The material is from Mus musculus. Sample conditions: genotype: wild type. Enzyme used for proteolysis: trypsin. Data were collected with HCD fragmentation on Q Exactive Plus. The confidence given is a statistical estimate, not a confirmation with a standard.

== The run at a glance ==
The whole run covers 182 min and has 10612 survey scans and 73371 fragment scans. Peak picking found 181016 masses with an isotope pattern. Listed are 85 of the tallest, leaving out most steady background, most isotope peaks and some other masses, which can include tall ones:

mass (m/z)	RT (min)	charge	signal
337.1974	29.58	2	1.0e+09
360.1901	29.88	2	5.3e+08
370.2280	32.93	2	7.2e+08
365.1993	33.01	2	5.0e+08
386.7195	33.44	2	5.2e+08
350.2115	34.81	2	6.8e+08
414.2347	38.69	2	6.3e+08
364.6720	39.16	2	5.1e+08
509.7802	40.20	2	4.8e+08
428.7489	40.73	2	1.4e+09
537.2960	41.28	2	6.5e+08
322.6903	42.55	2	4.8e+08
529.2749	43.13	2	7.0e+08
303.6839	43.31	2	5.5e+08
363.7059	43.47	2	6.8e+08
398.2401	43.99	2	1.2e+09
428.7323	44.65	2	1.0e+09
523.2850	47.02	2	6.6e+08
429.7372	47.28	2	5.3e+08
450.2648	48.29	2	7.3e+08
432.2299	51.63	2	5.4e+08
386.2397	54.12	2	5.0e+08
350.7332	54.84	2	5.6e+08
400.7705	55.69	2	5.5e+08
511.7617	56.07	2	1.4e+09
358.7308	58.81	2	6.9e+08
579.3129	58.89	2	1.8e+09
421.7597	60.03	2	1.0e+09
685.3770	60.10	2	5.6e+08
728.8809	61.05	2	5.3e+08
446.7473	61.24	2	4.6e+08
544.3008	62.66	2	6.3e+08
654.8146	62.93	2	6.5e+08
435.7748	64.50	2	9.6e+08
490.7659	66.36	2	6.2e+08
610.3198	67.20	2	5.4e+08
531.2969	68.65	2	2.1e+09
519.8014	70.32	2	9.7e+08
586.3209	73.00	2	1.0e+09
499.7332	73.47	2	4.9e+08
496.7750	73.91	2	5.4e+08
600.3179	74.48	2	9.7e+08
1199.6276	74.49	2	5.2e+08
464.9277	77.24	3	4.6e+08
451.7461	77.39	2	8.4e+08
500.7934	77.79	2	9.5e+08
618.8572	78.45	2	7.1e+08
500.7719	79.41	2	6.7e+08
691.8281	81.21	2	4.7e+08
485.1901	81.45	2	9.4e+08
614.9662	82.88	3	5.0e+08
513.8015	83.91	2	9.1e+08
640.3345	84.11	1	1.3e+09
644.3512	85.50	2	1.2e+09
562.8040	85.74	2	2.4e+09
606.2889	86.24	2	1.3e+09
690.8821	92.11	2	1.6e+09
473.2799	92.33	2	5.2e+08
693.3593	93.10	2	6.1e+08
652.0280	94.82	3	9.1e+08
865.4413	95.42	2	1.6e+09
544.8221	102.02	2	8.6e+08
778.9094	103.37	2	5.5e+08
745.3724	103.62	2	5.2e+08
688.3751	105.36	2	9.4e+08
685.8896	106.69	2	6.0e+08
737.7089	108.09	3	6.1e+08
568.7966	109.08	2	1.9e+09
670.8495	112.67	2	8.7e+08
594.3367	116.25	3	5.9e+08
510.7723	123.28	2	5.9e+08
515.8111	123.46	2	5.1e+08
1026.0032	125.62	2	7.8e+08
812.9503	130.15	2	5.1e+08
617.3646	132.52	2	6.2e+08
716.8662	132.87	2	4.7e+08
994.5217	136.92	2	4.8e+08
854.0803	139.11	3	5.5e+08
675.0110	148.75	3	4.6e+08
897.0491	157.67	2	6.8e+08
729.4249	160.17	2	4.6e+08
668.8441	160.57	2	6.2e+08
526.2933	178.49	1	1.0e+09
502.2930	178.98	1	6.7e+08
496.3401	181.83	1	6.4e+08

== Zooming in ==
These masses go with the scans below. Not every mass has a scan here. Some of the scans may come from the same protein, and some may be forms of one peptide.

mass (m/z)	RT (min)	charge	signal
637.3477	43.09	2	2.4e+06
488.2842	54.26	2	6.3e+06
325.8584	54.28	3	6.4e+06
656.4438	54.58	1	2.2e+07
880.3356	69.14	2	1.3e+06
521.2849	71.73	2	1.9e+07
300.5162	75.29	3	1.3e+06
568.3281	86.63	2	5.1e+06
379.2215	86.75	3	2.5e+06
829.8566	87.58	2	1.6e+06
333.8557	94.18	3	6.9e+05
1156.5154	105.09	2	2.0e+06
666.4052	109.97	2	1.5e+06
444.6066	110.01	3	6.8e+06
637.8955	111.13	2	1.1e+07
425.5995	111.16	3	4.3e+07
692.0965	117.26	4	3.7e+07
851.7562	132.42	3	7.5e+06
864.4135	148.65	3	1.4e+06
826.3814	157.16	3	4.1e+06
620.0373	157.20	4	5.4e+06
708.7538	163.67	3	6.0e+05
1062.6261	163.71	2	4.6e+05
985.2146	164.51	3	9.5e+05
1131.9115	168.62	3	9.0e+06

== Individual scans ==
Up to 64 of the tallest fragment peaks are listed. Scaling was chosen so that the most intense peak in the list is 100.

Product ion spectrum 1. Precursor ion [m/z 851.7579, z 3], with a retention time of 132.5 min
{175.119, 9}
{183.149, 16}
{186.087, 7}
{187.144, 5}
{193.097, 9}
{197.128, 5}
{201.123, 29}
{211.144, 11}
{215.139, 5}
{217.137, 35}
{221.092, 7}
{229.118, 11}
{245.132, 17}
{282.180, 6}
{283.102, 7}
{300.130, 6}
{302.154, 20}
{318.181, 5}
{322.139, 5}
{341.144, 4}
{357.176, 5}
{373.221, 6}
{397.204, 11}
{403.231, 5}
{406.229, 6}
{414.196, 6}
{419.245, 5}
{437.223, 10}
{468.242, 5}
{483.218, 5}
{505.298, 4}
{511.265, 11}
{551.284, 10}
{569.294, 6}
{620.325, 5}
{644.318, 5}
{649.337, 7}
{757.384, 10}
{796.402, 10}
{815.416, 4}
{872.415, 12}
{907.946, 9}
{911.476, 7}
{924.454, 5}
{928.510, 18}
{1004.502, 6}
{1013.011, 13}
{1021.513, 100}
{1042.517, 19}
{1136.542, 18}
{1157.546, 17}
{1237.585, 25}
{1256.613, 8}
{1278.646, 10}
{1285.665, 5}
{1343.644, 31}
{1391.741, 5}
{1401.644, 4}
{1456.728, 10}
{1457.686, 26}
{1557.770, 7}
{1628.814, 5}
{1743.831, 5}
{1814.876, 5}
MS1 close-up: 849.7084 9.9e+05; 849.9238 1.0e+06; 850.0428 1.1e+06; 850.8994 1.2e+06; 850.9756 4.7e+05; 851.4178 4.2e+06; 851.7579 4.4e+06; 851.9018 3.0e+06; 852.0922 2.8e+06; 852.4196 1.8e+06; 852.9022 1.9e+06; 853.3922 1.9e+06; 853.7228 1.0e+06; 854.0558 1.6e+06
Candidates, best first: {"DLQGNPIAN[Deamidated]ATISVDGIDHDVTSAK via the M+1 peak": "90%"}
Protein: Carboxypeptidase E (Cpe, Q00493)
Marked peaks:
201.12  a2
229.12  b2
282.18  PIA internal
300.13  QGN internal
302.15  y6-NH3^2
357.18  b3
406.23  y4
414.20  b4
468.24  PIAN[Deamidated]A internal
505.30  y5
569.29  PIAN[Deamidated]AT internal
620.33  y6
757.38  y7
872.42  y8
907.95  y18^2
1004.50  y20-NH3^2
1013.01  y20^2
1042.52  y10
1157.55  y11
1256.61  y12
1343.64  y13
1456.73  y14
1557.77  y15
1628.81  y16
1743.83  y17
1814.88  y18

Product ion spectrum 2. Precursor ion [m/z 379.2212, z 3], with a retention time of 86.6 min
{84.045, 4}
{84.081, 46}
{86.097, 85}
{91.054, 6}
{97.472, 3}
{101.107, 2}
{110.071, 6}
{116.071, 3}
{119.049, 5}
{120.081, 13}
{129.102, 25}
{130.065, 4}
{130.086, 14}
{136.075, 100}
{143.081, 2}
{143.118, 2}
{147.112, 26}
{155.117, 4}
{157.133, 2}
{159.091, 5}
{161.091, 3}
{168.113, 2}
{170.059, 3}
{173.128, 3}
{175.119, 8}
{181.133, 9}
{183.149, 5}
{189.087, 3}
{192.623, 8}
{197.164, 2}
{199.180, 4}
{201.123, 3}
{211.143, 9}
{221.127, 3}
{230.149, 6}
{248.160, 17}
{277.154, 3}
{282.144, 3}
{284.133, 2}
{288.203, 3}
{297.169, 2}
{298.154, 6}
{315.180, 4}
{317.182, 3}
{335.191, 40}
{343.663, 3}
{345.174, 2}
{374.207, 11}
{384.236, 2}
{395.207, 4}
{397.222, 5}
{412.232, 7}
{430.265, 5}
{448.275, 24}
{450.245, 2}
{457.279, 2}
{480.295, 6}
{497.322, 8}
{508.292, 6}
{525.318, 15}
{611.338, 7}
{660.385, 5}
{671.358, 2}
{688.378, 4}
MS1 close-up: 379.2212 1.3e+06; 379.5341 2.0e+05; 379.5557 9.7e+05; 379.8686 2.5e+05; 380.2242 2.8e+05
Candidates, best first: {"KWPLYLSTK": "99%"}
Protein: Isocitrate dehydrogenase [NADP], mitochondrial (Idh2, P54071)
Marked peaks:
84.08  imm(K-NH3)
86.10  imm(L/I)
101.11  a1
116.07  y2-NH3^2
129.10  y1-H2O
130.09  y1-NH3
136.08  imm(Y)
147.11  y1
159.09  imm(W)
161.09  ST-CO internal
173.13  LS-CO internal
183.15  PL-CO internal
189.09  ST internal
201.12  LS internal
211.14  PL internal
230.15  y2-H2O
248.16  y2
277.15  LY internal
297.17  b2-H2O
298.15  b2-NH3
315.18  b2
317.18  y3-H2O
335.19  y3
374.21  PLY internal
384.24  a3
395.21  b3-NH3
397.22  WPL internal
412.23  b3
430.27  y4-H2O
448.28  y4
497.32  a4
508.29  b4-NH3
525.32  b4
611.34  y5
660.39  a5
671.36  b5-NH3
688.38  b5

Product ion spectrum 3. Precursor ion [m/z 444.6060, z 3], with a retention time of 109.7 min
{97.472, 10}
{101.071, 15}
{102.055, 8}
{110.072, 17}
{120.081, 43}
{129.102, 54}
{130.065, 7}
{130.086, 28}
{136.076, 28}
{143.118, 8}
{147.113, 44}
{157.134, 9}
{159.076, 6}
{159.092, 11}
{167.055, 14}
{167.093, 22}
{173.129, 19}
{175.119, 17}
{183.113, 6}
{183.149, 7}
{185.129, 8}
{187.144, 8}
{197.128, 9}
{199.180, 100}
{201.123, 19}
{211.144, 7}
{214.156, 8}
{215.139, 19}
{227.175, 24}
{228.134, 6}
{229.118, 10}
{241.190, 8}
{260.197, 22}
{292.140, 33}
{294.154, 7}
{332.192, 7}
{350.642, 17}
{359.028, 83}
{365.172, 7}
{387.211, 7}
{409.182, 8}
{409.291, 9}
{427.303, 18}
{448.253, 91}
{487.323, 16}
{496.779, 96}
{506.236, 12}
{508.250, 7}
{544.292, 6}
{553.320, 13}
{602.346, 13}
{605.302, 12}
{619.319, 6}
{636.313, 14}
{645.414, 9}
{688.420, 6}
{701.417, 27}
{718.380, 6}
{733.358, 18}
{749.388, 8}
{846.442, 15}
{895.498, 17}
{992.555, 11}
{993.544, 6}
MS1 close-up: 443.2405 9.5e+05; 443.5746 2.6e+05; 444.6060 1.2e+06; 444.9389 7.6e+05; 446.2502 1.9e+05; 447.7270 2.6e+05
Candidates, best first: {"LILPH[Carbamidomethyl]VDVQLK": "90%"}
Protein: Isocitrate dehydrogenase [NADP], mitochondrial (Idh2, P54071)
Marked peaks:
101.07  imm(Q)
110.07  imm(H)
129.10  y1-H2O
130.09  y1-NH3
147.11  y1
183.15  LP-CO internal
199.18  a2
211.14  LP internal
227.18  b2
228.13  VQ internal
260.20  y2
292.14  PH[Carbamidomethyl] internal
294.15  H[Carbamidomethyl]V internal
409.18  H[Carbamidomethyl]VD internal
448.25  y7^2
487.32  y4
496.78  y8^2
506.24  PH[Carbamidomethyl]VD internal
508.25  H[Carbamidomethyl]VDV internal
553.32  y9^2
602.35  y5
605.30  PH[Carbamidomethyl]VDV internal
701.42  y6
733.36  PH[Carbamidomethyl]VDVQ internal
895.50  y7
992.56  y8

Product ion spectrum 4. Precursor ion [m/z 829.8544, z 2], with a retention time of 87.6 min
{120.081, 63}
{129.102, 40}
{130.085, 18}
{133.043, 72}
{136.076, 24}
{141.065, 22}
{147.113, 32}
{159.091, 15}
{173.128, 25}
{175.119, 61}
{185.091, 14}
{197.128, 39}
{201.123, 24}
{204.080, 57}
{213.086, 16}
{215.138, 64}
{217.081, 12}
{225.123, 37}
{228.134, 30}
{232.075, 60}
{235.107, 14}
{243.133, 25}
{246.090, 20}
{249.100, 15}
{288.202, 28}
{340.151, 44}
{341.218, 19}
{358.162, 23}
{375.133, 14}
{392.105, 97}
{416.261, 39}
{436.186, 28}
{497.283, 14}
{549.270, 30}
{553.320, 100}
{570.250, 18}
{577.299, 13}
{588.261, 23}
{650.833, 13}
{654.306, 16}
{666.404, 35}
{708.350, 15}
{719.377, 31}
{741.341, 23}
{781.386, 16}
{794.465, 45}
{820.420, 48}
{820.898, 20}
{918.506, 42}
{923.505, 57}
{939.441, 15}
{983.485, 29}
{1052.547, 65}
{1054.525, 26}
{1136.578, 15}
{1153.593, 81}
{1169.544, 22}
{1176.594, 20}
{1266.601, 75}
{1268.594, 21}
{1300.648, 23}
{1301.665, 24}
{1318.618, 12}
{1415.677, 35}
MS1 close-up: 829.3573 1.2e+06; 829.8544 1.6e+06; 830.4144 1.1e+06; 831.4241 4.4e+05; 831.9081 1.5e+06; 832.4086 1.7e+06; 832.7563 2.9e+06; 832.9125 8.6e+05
Candidates, best first: {"C[Carbamidomethyl]AC[Carbamidomethyl]PDAYTGILC[Carbamidomethyl]EK via the M+1 peak": "99%"}
Protein: Netrin-G1 (Ntng1, Q8R4G0)
Marked peaks:
129.10  y1-H2O
130.09  y1-NH3
133.04  a1
136.08  imm(Y)
147.11  y1
204.08  a2
232.08  b2
392.11  b3
436.19  y3
549.27  y4
719.38  y6
820.42  y7
983.49  y8
1054.53  y9
1169.54  y10
1266.60  y11

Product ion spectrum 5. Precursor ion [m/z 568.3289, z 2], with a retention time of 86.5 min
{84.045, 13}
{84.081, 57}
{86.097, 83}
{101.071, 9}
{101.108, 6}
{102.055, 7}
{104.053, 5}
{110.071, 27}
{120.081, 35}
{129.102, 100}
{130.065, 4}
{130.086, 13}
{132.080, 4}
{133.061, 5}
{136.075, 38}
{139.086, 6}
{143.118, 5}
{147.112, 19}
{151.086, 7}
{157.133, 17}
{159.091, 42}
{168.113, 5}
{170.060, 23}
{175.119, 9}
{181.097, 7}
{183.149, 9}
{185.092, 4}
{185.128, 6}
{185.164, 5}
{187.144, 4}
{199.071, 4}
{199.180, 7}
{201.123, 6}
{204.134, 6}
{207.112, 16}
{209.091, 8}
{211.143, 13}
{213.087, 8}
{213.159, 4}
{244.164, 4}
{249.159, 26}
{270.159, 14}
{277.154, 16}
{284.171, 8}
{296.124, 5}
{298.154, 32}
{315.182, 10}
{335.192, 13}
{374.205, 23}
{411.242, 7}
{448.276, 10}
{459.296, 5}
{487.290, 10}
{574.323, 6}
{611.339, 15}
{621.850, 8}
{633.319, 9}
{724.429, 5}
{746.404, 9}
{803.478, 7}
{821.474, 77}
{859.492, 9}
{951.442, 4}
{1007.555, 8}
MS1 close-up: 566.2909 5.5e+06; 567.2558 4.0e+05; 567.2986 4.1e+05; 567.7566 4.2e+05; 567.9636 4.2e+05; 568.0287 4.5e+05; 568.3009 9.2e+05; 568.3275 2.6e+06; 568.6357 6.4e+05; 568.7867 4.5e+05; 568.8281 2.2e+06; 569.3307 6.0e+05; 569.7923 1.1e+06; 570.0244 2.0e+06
The same neutral mass as scan 2, in a different charge state and at about the same time. The peaks in common include scan 2's b2, y1, y3, y4 and y5.
Candidates, best first: {"KWPLYLSTK": "99%"}
Protein: Isocitrate dehydrogenase [NADP], mitochondrial (Idh2, P54071)
Marked peaks:
84.08  imm(K-NH3)
86.10  imm(L/I)
101.11  a1
129.10  y1-H2O
130.09  y1-NH3
136.08  imm(Y)
147.11  y1
159.09  imm(W)
298.15  b2-NH3
315.18  b2
335.19  y3
374.21  PLY internal
411.24  y7^2
448.28  y4
487.29  PLYL internal
574.32  PLYLS internal
611.34  y5
724.43  y6
821.47  y7
1007.56  y8

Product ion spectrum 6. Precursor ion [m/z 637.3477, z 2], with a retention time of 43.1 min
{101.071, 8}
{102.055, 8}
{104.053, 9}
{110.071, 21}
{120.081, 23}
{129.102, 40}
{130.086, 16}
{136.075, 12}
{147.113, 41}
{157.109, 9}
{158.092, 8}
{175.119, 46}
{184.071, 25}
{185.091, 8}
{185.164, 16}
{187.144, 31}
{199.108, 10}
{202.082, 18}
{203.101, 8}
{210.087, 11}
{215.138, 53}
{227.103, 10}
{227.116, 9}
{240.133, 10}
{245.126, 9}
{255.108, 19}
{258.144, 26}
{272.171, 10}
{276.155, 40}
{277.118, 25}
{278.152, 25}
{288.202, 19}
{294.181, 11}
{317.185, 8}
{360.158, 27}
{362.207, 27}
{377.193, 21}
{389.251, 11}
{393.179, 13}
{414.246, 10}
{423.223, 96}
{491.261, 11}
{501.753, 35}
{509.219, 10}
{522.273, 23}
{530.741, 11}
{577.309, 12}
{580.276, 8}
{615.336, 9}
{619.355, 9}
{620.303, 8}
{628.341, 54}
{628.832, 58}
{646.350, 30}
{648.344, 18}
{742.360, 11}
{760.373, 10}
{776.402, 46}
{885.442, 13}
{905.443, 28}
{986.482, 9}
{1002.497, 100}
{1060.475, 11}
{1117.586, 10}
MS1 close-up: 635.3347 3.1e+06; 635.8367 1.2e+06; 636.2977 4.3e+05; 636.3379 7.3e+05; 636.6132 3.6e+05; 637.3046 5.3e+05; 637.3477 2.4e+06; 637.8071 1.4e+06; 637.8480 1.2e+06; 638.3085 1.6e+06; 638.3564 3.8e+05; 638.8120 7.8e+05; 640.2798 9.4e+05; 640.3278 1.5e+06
Candidates, best first: {"RLVGSDQETLR": "99%"}
Protein: Mitochondrial adenyl nucleotide antiporter SLC25A25 (Slc25a25, A2ASZ8)
Marked peaks:
101.07  imm(Q)
102.06  imm(E)
157.11  y1-H2O
158.09  y1-NH3
175.12  y1
288.20  y2
389.25  y3
628.34  b6
628.83  prec-NH3^2
646.35  y5
885.44  b8
986.48  b9
1117.59  y10

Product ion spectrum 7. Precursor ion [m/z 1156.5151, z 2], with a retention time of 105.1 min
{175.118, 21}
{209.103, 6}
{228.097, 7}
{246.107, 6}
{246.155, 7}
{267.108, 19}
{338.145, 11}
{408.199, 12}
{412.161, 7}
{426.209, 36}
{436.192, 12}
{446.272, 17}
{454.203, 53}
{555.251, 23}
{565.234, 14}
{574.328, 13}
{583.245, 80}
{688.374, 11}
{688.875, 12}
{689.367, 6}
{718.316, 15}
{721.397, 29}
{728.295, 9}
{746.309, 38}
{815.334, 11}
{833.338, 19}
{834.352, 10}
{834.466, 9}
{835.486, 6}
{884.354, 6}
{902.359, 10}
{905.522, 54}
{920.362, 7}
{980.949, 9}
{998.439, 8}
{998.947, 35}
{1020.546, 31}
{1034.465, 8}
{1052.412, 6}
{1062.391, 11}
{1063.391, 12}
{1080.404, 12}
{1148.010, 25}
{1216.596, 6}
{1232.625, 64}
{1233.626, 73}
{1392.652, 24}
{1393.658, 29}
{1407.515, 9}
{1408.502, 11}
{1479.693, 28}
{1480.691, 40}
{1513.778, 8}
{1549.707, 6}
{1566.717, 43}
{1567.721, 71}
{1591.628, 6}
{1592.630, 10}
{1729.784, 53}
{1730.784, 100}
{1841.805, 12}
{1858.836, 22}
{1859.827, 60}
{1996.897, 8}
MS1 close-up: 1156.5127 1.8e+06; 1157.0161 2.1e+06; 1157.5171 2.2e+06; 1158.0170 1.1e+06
Candidates, best first: {"SGTAHEYSSC[Carbamidomethyl]PDDAIFQSLAR": "99%"}
Protein: Carboxypeptidase E (Cpe, Q00493)
Marked peaks:
175.12  y1
209.10  AH internal
228.10  b3-H2O
246.11  b3
246.16  y2
267.11  HE internal
338.15  AHE internal
426.21  a5
436.19  b5-H2O
446.27  y4
454.20  b5
555.25  a6
565.23  b6-H2O
574.33  y5
583.25  b6
718.32  a7
721.40  y6
728.30  b7-H2O
746.31  b7
815.33  b8-H2O
833.34  b8
902.36  b9-H2O
905.52  y8
998.44  y17^2
1020.55  y9
1052.41  a10
1062.39  b10-H2O
1063.39  b10-H2O iso1
1080.40  b10
1148.01  prec-NH3^2
1232.63  y11
1233.63  y11 iso1
1392.65  y12
1393.66  y12 iso1
1407.52  b13
1479.69  y13
1480.69  y13 iso1
1566.72  y14
1567.72  y14 iso1
1591.63  b15
1592.63  b15 iso1
1729.78  y15
1730.78  y15 iso1
1841.81  y16-NH3
1858.84  y16

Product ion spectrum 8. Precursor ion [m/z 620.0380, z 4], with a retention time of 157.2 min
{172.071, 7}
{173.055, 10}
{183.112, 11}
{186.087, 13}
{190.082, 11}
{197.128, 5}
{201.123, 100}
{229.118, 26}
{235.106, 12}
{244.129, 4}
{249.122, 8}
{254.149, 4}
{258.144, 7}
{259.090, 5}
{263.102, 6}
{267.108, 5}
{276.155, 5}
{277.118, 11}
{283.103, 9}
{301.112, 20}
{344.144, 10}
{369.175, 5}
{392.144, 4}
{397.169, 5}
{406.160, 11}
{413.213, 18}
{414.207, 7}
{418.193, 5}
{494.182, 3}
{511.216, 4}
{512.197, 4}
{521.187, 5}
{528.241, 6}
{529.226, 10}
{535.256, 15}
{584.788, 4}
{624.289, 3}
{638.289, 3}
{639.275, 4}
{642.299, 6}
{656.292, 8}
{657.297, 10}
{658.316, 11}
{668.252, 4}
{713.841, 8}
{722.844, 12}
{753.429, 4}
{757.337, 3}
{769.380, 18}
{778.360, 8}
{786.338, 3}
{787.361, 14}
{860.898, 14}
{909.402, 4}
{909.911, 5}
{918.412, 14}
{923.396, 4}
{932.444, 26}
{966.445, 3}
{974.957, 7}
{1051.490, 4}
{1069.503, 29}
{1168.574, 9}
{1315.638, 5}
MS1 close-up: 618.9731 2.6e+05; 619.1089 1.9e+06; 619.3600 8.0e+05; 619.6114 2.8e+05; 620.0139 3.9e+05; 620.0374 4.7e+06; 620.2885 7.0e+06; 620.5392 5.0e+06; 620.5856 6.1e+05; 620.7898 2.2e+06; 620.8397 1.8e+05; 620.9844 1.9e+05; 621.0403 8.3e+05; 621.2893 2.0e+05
Candidates, best first: {"DLDGQLDFEEFVHYLQDHEK": "99%"}
Protein: Mitochondrial adenyl nucleotide antiporter SLC25A25 (Slc25a25, A2ASZ8)
Marked peaks:
173.06  DG internal
186.09  GQ internal
201.12  a2
229.12  b2
235.11  DF-CO internal
249.12  FE-CO internal
258.14  y2-H2O
259.09  EE internal
263.10  DF internal
267.11  HE internal
276.16  y2
277.12  FE internal
301.11  DGQ internal
344.14  b3
392.14  DFE internal
406.16  FEE internal
413.21  y3
511.22  b5-H2O
512.20  b5-NH3
521.19  DFEE internal
528.24  y4
529.23  b5
535.26  y8^2
584.79  y9^2
638.29  y5-H2O
639.28  y5-NH3
656.29  y5
658.32  y10^2
713.84  y11-H2O^2
722.84  y11^2
757.34  b7
769.38  y6
778.36  y12-H2O^2
787.36  y12^2
860.90  y13^2
909.40  y14-H2O^2
909.91  y14-H2O^2 iso1
918.41  y14^2
932.44  y7
966.45  b16-H2O^2
974.96  y15^2
1051.49  y8-H2O
1069.50  y8
1168.57  y9
1315.64  y10

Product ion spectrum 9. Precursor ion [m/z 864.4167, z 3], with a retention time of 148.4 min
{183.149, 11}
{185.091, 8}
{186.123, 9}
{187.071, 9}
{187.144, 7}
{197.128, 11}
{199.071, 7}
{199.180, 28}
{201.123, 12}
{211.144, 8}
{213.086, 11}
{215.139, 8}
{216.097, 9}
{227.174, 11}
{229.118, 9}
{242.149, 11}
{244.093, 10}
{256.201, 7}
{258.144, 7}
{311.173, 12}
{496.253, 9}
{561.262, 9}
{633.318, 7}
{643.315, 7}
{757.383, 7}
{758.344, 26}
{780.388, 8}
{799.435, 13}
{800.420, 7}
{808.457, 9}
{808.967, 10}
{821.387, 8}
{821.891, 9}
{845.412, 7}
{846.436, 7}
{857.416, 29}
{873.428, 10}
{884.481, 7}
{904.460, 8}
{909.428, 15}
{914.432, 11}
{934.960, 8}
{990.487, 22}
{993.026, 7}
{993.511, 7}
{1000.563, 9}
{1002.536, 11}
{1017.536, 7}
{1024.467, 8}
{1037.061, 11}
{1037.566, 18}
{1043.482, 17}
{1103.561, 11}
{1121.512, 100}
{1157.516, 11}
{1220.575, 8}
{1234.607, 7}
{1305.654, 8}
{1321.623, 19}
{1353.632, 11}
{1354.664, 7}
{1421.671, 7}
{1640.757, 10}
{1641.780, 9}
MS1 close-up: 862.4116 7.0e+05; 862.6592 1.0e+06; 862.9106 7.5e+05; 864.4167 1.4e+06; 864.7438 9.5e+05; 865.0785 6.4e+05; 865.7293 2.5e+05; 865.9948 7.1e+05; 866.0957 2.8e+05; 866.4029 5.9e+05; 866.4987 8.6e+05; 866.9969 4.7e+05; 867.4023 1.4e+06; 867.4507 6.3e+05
Candidates, best first: {"H[Carbamidomethyl]STIFDVGENLTVPDEFTVEER": "40%", "[Carbamidomethyl]-HSTIFDVGENLTVPDEFTVEER": "30%"}
The fragments leave the site open.
Protein: Mitochondrial adenyl nucleotide antiporter SLC25A25 (Slc25a25, A2ASZ8), if the peptide is right
Marked peaks for the first candidate:
496.25  b4
561.26  y9^2
633.32  y5
643.32  b5
758.34  b6
780.39  y6
857.42  b7
909.43  y7
914.43  b8
1024.47  y8
1043.48  b9
1121.51  y9
1157.52  b10
1220.58  y10
1321.62  y11
1353.63  b12-H2O

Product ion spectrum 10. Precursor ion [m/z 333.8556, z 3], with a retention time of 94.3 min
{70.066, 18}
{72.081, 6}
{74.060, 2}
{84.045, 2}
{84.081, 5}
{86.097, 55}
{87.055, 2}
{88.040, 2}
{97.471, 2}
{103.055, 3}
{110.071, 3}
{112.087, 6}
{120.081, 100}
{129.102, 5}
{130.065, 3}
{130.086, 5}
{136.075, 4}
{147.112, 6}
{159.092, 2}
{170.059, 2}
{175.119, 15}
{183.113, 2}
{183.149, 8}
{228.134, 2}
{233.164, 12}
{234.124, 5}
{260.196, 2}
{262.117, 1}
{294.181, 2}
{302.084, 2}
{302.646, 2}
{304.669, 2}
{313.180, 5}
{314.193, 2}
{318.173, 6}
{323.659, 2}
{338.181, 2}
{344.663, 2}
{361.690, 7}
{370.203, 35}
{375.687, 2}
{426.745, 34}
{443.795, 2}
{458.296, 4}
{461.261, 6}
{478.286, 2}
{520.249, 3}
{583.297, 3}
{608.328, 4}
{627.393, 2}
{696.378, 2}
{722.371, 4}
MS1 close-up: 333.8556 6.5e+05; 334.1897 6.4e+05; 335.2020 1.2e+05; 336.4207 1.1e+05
Candidates, best first: {"FINFFRR": "99%"}
Protein: Alanine--tRNA ligase, cytoplasmic (Aars1, Q8BGQ7)
Marked peaks:
86.10  imm(L/I)
87.06  imm(N)
112.09  imm(R-NH3)
120.08  imm(F)
175.12  y1
228.13  IN internal
233.16  a2
234.12  NF-CO internal
262.12  NF internal
304.67  y4-NH3^2
313.18  y4^2
314.19  y2-NH3
361.69  y5-NH3^2
370.20  y5^2
426.75  y6^2
461.26  y3-NH3
478.29  y3
608.33  y4-NH3
722.37  y5-NH3

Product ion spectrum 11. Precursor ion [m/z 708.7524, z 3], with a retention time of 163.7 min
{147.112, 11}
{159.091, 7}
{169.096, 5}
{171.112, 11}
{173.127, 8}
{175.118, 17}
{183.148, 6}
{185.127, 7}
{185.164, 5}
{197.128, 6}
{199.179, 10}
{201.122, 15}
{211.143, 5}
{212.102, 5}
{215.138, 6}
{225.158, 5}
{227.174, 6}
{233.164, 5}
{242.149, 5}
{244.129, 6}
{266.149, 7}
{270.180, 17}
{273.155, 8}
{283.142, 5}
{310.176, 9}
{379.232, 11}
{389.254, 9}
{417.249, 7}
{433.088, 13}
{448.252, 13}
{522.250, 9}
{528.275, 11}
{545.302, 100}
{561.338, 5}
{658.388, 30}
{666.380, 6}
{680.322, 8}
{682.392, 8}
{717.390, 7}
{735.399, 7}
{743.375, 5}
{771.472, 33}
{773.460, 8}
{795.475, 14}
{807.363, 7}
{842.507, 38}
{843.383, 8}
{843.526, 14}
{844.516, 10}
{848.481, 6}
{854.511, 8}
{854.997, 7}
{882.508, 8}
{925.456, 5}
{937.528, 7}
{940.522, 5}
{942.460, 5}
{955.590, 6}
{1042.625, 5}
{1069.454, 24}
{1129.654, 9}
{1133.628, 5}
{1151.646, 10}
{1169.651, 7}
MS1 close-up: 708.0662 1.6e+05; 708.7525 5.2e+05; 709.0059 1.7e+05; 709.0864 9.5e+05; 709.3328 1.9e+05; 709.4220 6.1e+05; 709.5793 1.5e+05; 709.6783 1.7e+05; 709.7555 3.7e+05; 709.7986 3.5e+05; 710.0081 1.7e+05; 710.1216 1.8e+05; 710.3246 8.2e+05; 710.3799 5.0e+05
Candidates, best first: {"IGVFPPAISISSIALLPSSVR": "99%"}
Protein: Cytoplasmic phosphatidylinositol transfer protein 1 (Pitpnc1, Q8K4R4)
Marked peaks:
169.10  PA internal
171.11  b2
173.13  IS-CO internal
175.12  y1
183.15  LP-CO internal
185.13  AI internal
199.18  LL-CO internal
201.12  IS internal
211.14  LP internal
227.17  LL internal
266.15  PPA internal
270.18  b3
273.16  y5^2
379.23  PPAI internal
389.25  a4
417.25  b4
448.25  y4
528.28  y5-NH3
545.30  y5
658.39  y6
682.39  b7
771.47  y7
795.48  b8
842.51  y8
854.51  y17^2
882.51  b9
955.59  y9
1042.63  y10
1129.65  y11
1151.65  b12-H2O
1169.65  b12

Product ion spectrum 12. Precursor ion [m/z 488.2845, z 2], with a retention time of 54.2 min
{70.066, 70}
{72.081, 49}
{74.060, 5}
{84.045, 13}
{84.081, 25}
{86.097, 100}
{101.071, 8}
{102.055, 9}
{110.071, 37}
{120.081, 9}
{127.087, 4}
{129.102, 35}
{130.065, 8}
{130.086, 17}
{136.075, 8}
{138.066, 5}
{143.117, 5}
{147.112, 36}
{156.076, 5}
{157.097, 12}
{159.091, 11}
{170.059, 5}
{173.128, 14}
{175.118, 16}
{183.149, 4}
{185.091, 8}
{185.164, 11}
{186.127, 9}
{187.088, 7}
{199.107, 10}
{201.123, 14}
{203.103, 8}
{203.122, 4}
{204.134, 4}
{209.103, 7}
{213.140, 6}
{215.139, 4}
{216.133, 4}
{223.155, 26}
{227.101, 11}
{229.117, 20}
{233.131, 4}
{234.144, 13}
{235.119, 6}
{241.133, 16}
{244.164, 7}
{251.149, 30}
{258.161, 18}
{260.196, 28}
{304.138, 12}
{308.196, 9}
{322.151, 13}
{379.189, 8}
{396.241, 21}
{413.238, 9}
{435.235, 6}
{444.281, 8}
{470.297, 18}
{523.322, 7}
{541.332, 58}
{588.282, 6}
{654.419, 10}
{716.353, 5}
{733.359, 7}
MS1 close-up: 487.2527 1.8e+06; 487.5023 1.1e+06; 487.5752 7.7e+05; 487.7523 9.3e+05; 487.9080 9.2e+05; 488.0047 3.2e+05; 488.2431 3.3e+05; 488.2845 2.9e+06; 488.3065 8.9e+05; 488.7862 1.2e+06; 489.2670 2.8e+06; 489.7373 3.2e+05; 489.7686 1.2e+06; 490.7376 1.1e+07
Candidates, best first: {"SPHLPPLSK": "99%"}
Protein: OCIA domain-containing protein 2 (Ociad2, Q9D8W7)
Marked peaks:
70.07  imm(P)
84.08  imm(K-NH3)
86.10  imm(L/I)
110.07  imm(H)
129.10  y1-H2O
130.09  y1-NH3
147.11  y1
157.10  a2
173.13  LS-CO internal
185.09  b2
201.12  LS internal
216.13  y2-H2O
223.16  HL-CO internal
234.14  y2
235.12  PH internal
251.15  HL internal
304.14  b3-H2O
308.20  LPP internal
322.15  b3
396.24  y7^2
435.24  b4
444.28  y4
523.32  y5-H2O
541.33  y5
654.42  y6

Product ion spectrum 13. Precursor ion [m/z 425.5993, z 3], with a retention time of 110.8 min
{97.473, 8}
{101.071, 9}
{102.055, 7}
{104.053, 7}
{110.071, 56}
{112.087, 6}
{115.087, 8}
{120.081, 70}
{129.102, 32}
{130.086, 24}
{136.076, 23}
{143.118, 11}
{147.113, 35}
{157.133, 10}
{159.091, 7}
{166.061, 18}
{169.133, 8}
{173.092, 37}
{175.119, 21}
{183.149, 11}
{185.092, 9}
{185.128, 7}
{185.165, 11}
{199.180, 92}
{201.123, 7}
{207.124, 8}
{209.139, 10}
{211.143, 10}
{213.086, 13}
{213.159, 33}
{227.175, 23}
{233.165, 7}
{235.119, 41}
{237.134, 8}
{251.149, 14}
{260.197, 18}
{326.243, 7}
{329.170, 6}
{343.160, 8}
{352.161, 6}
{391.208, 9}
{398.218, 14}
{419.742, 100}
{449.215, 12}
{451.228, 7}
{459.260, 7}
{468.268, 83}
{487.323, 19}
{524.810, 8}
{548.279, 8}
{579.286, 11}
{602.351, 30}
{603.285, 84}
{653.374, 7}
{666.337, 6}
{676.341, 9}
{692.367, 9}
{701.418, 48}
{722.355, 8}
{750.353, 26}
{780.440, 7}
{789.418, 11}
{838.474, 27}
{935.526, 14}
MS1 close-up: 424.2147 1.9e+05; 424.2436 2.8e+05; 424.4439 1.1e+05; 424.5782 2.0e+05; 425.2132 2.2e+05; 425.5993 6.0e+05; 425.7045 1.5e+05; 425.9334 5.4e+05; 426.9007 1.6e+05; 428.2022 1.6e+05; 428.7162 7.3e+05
Compared with scan 3, this peptide measures about 57.02 Da lighter. Shared peaks include that scan's b2, y1, y2, y4, y5 and y6. Moved by the same mass, divided by the ion's charge: scan 3's y7 to 838.47, y7^2 to 419.74, y8 to 935.53, y8^2 to 468.27, y9^2 to 524.81.
Candidates, best first: {"LILPHVDVQLK": "99%"}
Protein: Isocitrate dehydrogenase [NADP], mitochondrial (Idh2, P54071)
Marked peaks:
101.07  imm(Q)
110.07  imm(H)
129.10  y1-H2O
130.09  y1-NH3
147.11  y1
183.15  LP-CO internal
199.18  a2
207.12  PH-CO internal
209.14  HV-CO internal
211.14  LP internal
227.18  b2
235.12  PH internal
237.13  HV internal
260.20  y2
343.16  DVQ internal
352.16  HVD internal
419.74  y7^2
449.22  PHVD internal
451.23  HVDV internal
459.26  y8-H2O^2
468.27  y8^2
487.32  y4
524.81  y9^2
548.28  PHVDV internal
602.35  y5
676.34  PHVDVQ internal
701.42  y6
838.47  y7
935.53  y8

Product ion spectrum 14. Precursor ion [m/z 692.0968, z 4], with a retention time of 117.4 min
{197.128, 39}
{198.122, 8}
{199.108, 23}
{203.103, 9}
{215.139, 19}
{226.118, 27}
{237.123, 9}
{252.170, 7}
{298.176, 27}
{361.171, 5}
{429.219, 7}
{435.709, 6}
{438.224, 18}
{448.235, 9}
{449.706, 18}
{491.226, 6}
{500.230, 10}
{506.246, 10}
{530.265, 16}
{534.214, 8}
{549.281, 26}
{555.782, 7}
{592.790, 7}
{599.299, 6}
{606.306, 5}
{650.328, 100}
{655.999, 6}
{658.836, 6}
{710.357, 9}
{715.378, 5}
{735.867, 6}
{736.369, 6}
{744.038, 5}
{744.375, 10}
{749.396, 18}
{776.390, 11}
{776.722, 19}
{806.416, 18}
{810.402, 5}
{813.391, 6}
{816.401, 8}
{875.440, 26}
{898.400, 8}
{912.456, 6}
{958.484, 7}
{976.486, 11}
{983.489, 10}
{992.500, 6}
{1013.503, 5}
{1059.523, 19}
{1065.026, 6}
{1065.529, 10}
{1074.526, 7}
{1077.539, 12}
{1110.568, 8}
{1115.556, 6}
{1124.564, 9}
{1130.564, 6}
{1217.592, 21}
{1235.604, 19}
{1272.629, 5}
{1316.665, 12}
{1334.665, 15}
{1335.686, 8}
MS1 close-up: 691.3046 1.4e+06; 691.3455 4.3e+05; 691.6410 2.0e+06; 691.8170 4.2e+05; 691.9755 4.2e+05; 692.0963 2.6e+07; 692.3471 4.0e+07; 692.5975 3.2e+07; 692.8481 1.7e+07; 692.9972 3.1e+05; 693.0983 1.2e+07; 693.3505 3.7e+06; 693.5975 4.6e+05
Candidates, best first: no confident match

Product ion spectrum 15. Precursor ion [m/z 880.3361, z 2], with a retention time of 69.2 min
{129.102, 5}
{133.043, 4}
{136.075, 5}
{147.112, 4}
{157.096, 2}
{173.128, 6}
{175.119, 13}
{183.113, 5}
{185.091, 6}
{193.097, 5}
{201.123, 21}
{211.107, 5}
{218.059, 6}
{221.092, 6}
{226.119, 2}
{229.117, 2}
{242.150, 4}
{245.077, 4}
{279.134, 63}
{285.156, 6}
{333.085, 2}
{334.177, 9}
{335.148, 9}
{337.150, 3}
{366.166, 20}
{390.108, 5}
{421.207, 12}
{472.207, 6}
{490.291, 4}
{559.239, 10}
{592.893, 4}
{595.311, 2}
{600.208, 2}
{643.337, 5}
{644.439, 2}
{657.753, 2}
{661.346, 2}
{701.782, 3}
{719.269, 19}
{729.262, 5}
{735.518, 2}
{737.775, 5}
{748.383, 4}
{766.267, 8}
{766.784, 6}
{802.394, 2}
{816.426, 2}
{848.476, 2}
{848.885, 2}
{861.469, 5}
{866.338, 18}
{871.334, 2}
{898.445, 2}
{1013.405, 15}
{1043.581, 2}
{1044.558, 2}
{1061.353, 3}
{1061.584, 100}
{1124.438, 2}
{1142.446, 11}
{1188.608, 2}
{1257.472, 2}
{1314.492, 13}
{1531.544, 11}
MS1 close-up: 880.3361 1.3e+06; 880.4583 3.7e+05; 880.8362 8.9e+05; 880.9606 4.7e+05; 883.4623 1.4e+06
Candidates, best first: {"EVGC[Carbamidomethyl]GDEFFC[Carbamidomethyl]SHC[Carbamidomethyl]R": "99%"}
Protein: Iron-sulfur cluster co-chaperone protein HscB (Hscb, A0A0R4J0T0)
Marked peaks:
133.04  imm(C(cam))
175.12  y1
201.12  a2
211.11  b2-H2O
229.12  b2
333.09  C[Carbamidomethyl]GD internal
335.15  y2
390.11  GC[Carbamidomethyl]GD internal
472.21  y3
559.24  y4
600.21  b6-H2O
657.75  y10^2
719.27  y5
866.34  y6
871.33  prec-H2O^2
1013.41  y7
1124.44  y8-H2O
1142.45  y8
1257.47  y9
1314.49  y10
1531.54  y12

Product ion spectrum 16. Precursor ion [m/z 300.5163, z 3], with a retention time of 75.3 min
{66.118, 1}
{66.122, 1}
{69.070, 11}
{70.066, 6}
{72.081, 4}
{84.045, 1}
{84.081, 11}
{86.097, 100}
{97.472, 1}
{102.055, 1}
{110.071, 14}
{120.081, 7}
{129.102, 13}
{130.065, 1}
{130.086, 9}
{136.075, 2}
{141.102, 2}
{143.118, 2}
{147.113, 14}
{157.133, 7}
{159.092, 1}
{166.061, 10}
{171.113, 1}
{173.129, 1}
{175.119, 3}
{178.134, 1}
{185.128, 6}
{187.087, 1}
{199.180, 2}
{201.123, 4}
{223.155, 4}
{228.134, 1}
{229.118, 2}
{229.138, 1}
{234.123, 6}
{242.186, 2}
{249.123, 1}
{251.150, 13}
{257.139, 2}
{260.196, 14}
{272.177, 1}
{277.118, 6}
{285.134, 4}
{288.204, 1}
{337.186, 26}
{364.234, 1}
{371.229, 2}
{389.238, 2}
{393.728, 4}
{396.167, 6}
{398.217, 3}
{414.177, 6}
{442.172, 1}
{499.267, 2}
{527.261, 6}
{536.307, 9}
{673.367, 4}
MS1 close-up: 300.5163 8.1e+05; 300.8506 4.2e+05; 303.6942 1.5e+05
Candidates, best first: {"IIHFEIK": "99%"}
Protein: Netrin-G1 (Ntng1, Q8R4G0)
Marked peaks:
84.05  imm(E-H2O)
84.08  imm(K-NH3)
86.10  imm(L/I)
102.06  imm(E)
110.07  imm(H)
120.08  imm(F)
129.10  y1-H2O
130.09  y1-NH3
147.11  y1
199.18  a2
223.16  IH-CO internal
242.19  y2-H2O
249.12  FE-CO internal
251.15  IH internal
257.14  HF-CO internal
260.20  y2
277.12  FE internal
285.13  HF internal
337.19  y5^2
364.23  b3
371.23  y3-H2O
389.24  y3
393.73  y6^2
396.17  HFE-H2O internal
398.22  IHF internal
414.18  HFE internal
527.26  IHFE internal
536.31  y4
673.37  y5

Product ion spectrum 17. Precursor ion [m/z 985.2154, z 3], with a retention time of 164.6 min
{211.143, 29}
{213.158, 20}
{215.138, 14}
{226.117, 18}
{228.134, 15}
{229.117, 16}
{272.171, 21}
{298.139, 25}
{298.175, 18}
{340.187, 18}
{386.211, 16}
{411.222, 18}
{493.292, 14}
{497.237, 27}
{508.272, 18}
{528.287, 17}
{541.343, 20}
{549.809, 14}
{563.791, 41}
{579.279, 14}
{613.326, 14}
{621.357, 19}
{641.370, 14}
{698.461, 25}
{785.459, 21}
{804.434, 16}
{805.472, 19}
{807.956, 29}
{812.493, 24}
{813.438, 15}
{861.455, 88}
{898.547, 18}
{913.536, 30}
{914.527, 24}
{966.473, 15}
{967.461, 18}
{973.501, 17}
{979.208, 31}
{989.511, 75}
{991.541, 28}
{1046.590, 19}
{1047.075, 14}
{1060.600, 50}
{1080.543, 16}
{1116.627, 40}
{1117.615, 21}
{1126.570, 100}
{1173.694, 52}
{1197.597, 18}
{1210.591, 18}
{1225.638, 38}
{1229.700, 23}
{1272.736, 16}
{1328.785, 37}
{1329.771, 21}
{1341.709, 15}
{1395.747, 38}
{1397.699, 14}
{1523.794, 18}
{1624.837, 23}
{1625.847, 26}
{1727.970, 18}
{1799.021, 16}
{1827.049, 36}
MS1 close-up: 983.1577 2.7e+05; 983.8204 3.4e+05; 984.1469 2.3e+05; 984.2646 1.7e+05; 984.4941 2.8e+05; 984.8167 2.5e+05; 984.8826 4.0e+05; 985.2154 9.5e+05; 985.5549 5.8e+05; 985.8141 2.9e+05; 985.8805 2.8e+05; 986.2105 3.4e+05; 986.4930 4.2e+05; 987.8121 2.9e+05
Candidates, best first: {"RALPFSLISMLVTQGLVHQGYLAANPR via the M+1 peak": "99%"}
Protein: OCIA domain-containing protein 2 (Ociad2, Q9D8W7)
Marked peaks:
211.14  LP internal
213.16  LV internal
272.17  y2
386.21  y3
493.29  b9^2
528.29  y5
549.81  b10-H2O^2
563.79  y10^2
613.33  y11^2
641.37  y6
785.46  b7
804.43  y7
807.96  b15^2
861.46  y8
898.55  b8
979.21  prec-NH3^3
989.51  y9
1046.59  b19^2
1116.63  b10
1126.57  y10
1225.64  y11
1229.70  b11
1328.79  b12
1395.75  y13
1523.79  y14
1624.84  y15
1625.85  y15 iso1
1727.97  b16
1827.05  b17

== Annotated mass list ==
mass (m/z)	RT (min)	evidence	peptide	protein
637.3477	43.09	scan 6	RLVGSDQETLR	Slc25a25
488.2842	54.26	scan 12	SPHLPPLSK	Ociad2
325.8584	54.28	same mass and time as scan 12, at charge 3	SPHLPPLSK	Ociad2
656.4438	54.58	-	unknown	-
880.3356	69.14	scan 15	EVGC[Carbamidomethyl]GDEFFC[Carbamidomethyl]SHC[Carbamidomethyl]R	Hscb
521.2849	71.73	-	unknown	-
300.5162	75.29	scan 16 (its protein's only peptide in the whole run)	IIHFEIK	Ntng1 (rests on one peptide)
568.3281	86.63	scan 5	KWPLYLSTK	Idh2
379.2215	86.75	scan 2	KWPLYLSTK	Idh2
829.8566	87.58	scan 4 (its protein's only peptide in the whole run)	C[Carbamidomethyl]AC[Carbamidomethyl]PDAYTGILC[Carbamidomethyl]EK via the M+1 peak	Ntng1 (rests on one peptide)
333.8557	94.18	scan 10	FINFFRR	Aars1
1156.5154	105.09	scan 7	SGTAHEYSSC[Carbamidomethyl]PDDAIFQSLAR	Cpe
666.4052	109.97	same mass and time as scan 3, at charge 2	LILPH[Carbamidomethyl]VDVQLK	Idh2
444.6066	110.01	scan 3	LILPH[Carbamidomethyl]VDVQLK	Idh2
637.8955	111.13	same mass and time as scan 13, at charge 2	LILPHVDVQLK	Idh2
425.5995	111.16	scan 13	LILPHVDVQLK	Idh2
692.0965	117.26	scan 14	unknown	-
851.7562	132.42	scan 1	DLQGNPIAN[Deamidated]ATISVDGIDHDVTSAK via the M+1 peak	Cpe
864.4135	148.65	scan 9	H[Carbamidomethyl]STIFDVGENLTVPDEFTVEER (only a guess)	Slc25a25, if the peptide is right
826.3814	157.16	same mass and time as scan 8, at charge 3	DLDGQLDFEEFVHYLQDHEK	Slc25a25
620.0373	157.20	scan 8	DLDGQLDFEEFVHYLQDHEK	Slc25a25
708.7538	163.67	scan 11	IGVFPPAISISSIALLPSSVR	Pitpnc1
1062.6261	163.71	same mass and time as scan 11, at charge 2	IGVFPPAISISSIALLPSSVR	Pitpnc1
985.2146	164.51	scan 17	RALPFSLISMLVTQGLVHQGYLAANPR via the M+1 peak	Ociad2
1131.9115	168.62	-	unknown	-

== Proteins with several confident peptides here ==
- Scans 1 and 7: 2 peptides of Carboxypeptidase E (Cpe, Q00493). These scans cover residues 263-283 and 382-406 of its 476 residues.
- Scans 2, 3, 5 and 13: 2 peptides of Isocitrate dehydrogenase [NADP], mitochondrial (Idh2, P54071). These scans cover residues 70-80 and 243-251 of its 452 residues.
- Scans 4 and 16: 2 peptides of Netrin-G1 (Ntng1, Q8R4G0). These scans cover residues 220-226 and 486-499 of its 539 residues.
- Scans 6 and 8: 2 peptides of Mitochondrial adenyl nucleotide antiporter SLC25A25 (Slc25a25, A2ASZ8). These scans cover residues 62-81 and 269-279 of its 469 residues. Scan 9 may belong here too.
- Scans 12 and 17: 2 peptides of OCIA domain-containing protein 2 (Ociad2, Q9D8W7). These scans cover residues 13-21 and 54-80 of its 154 residues.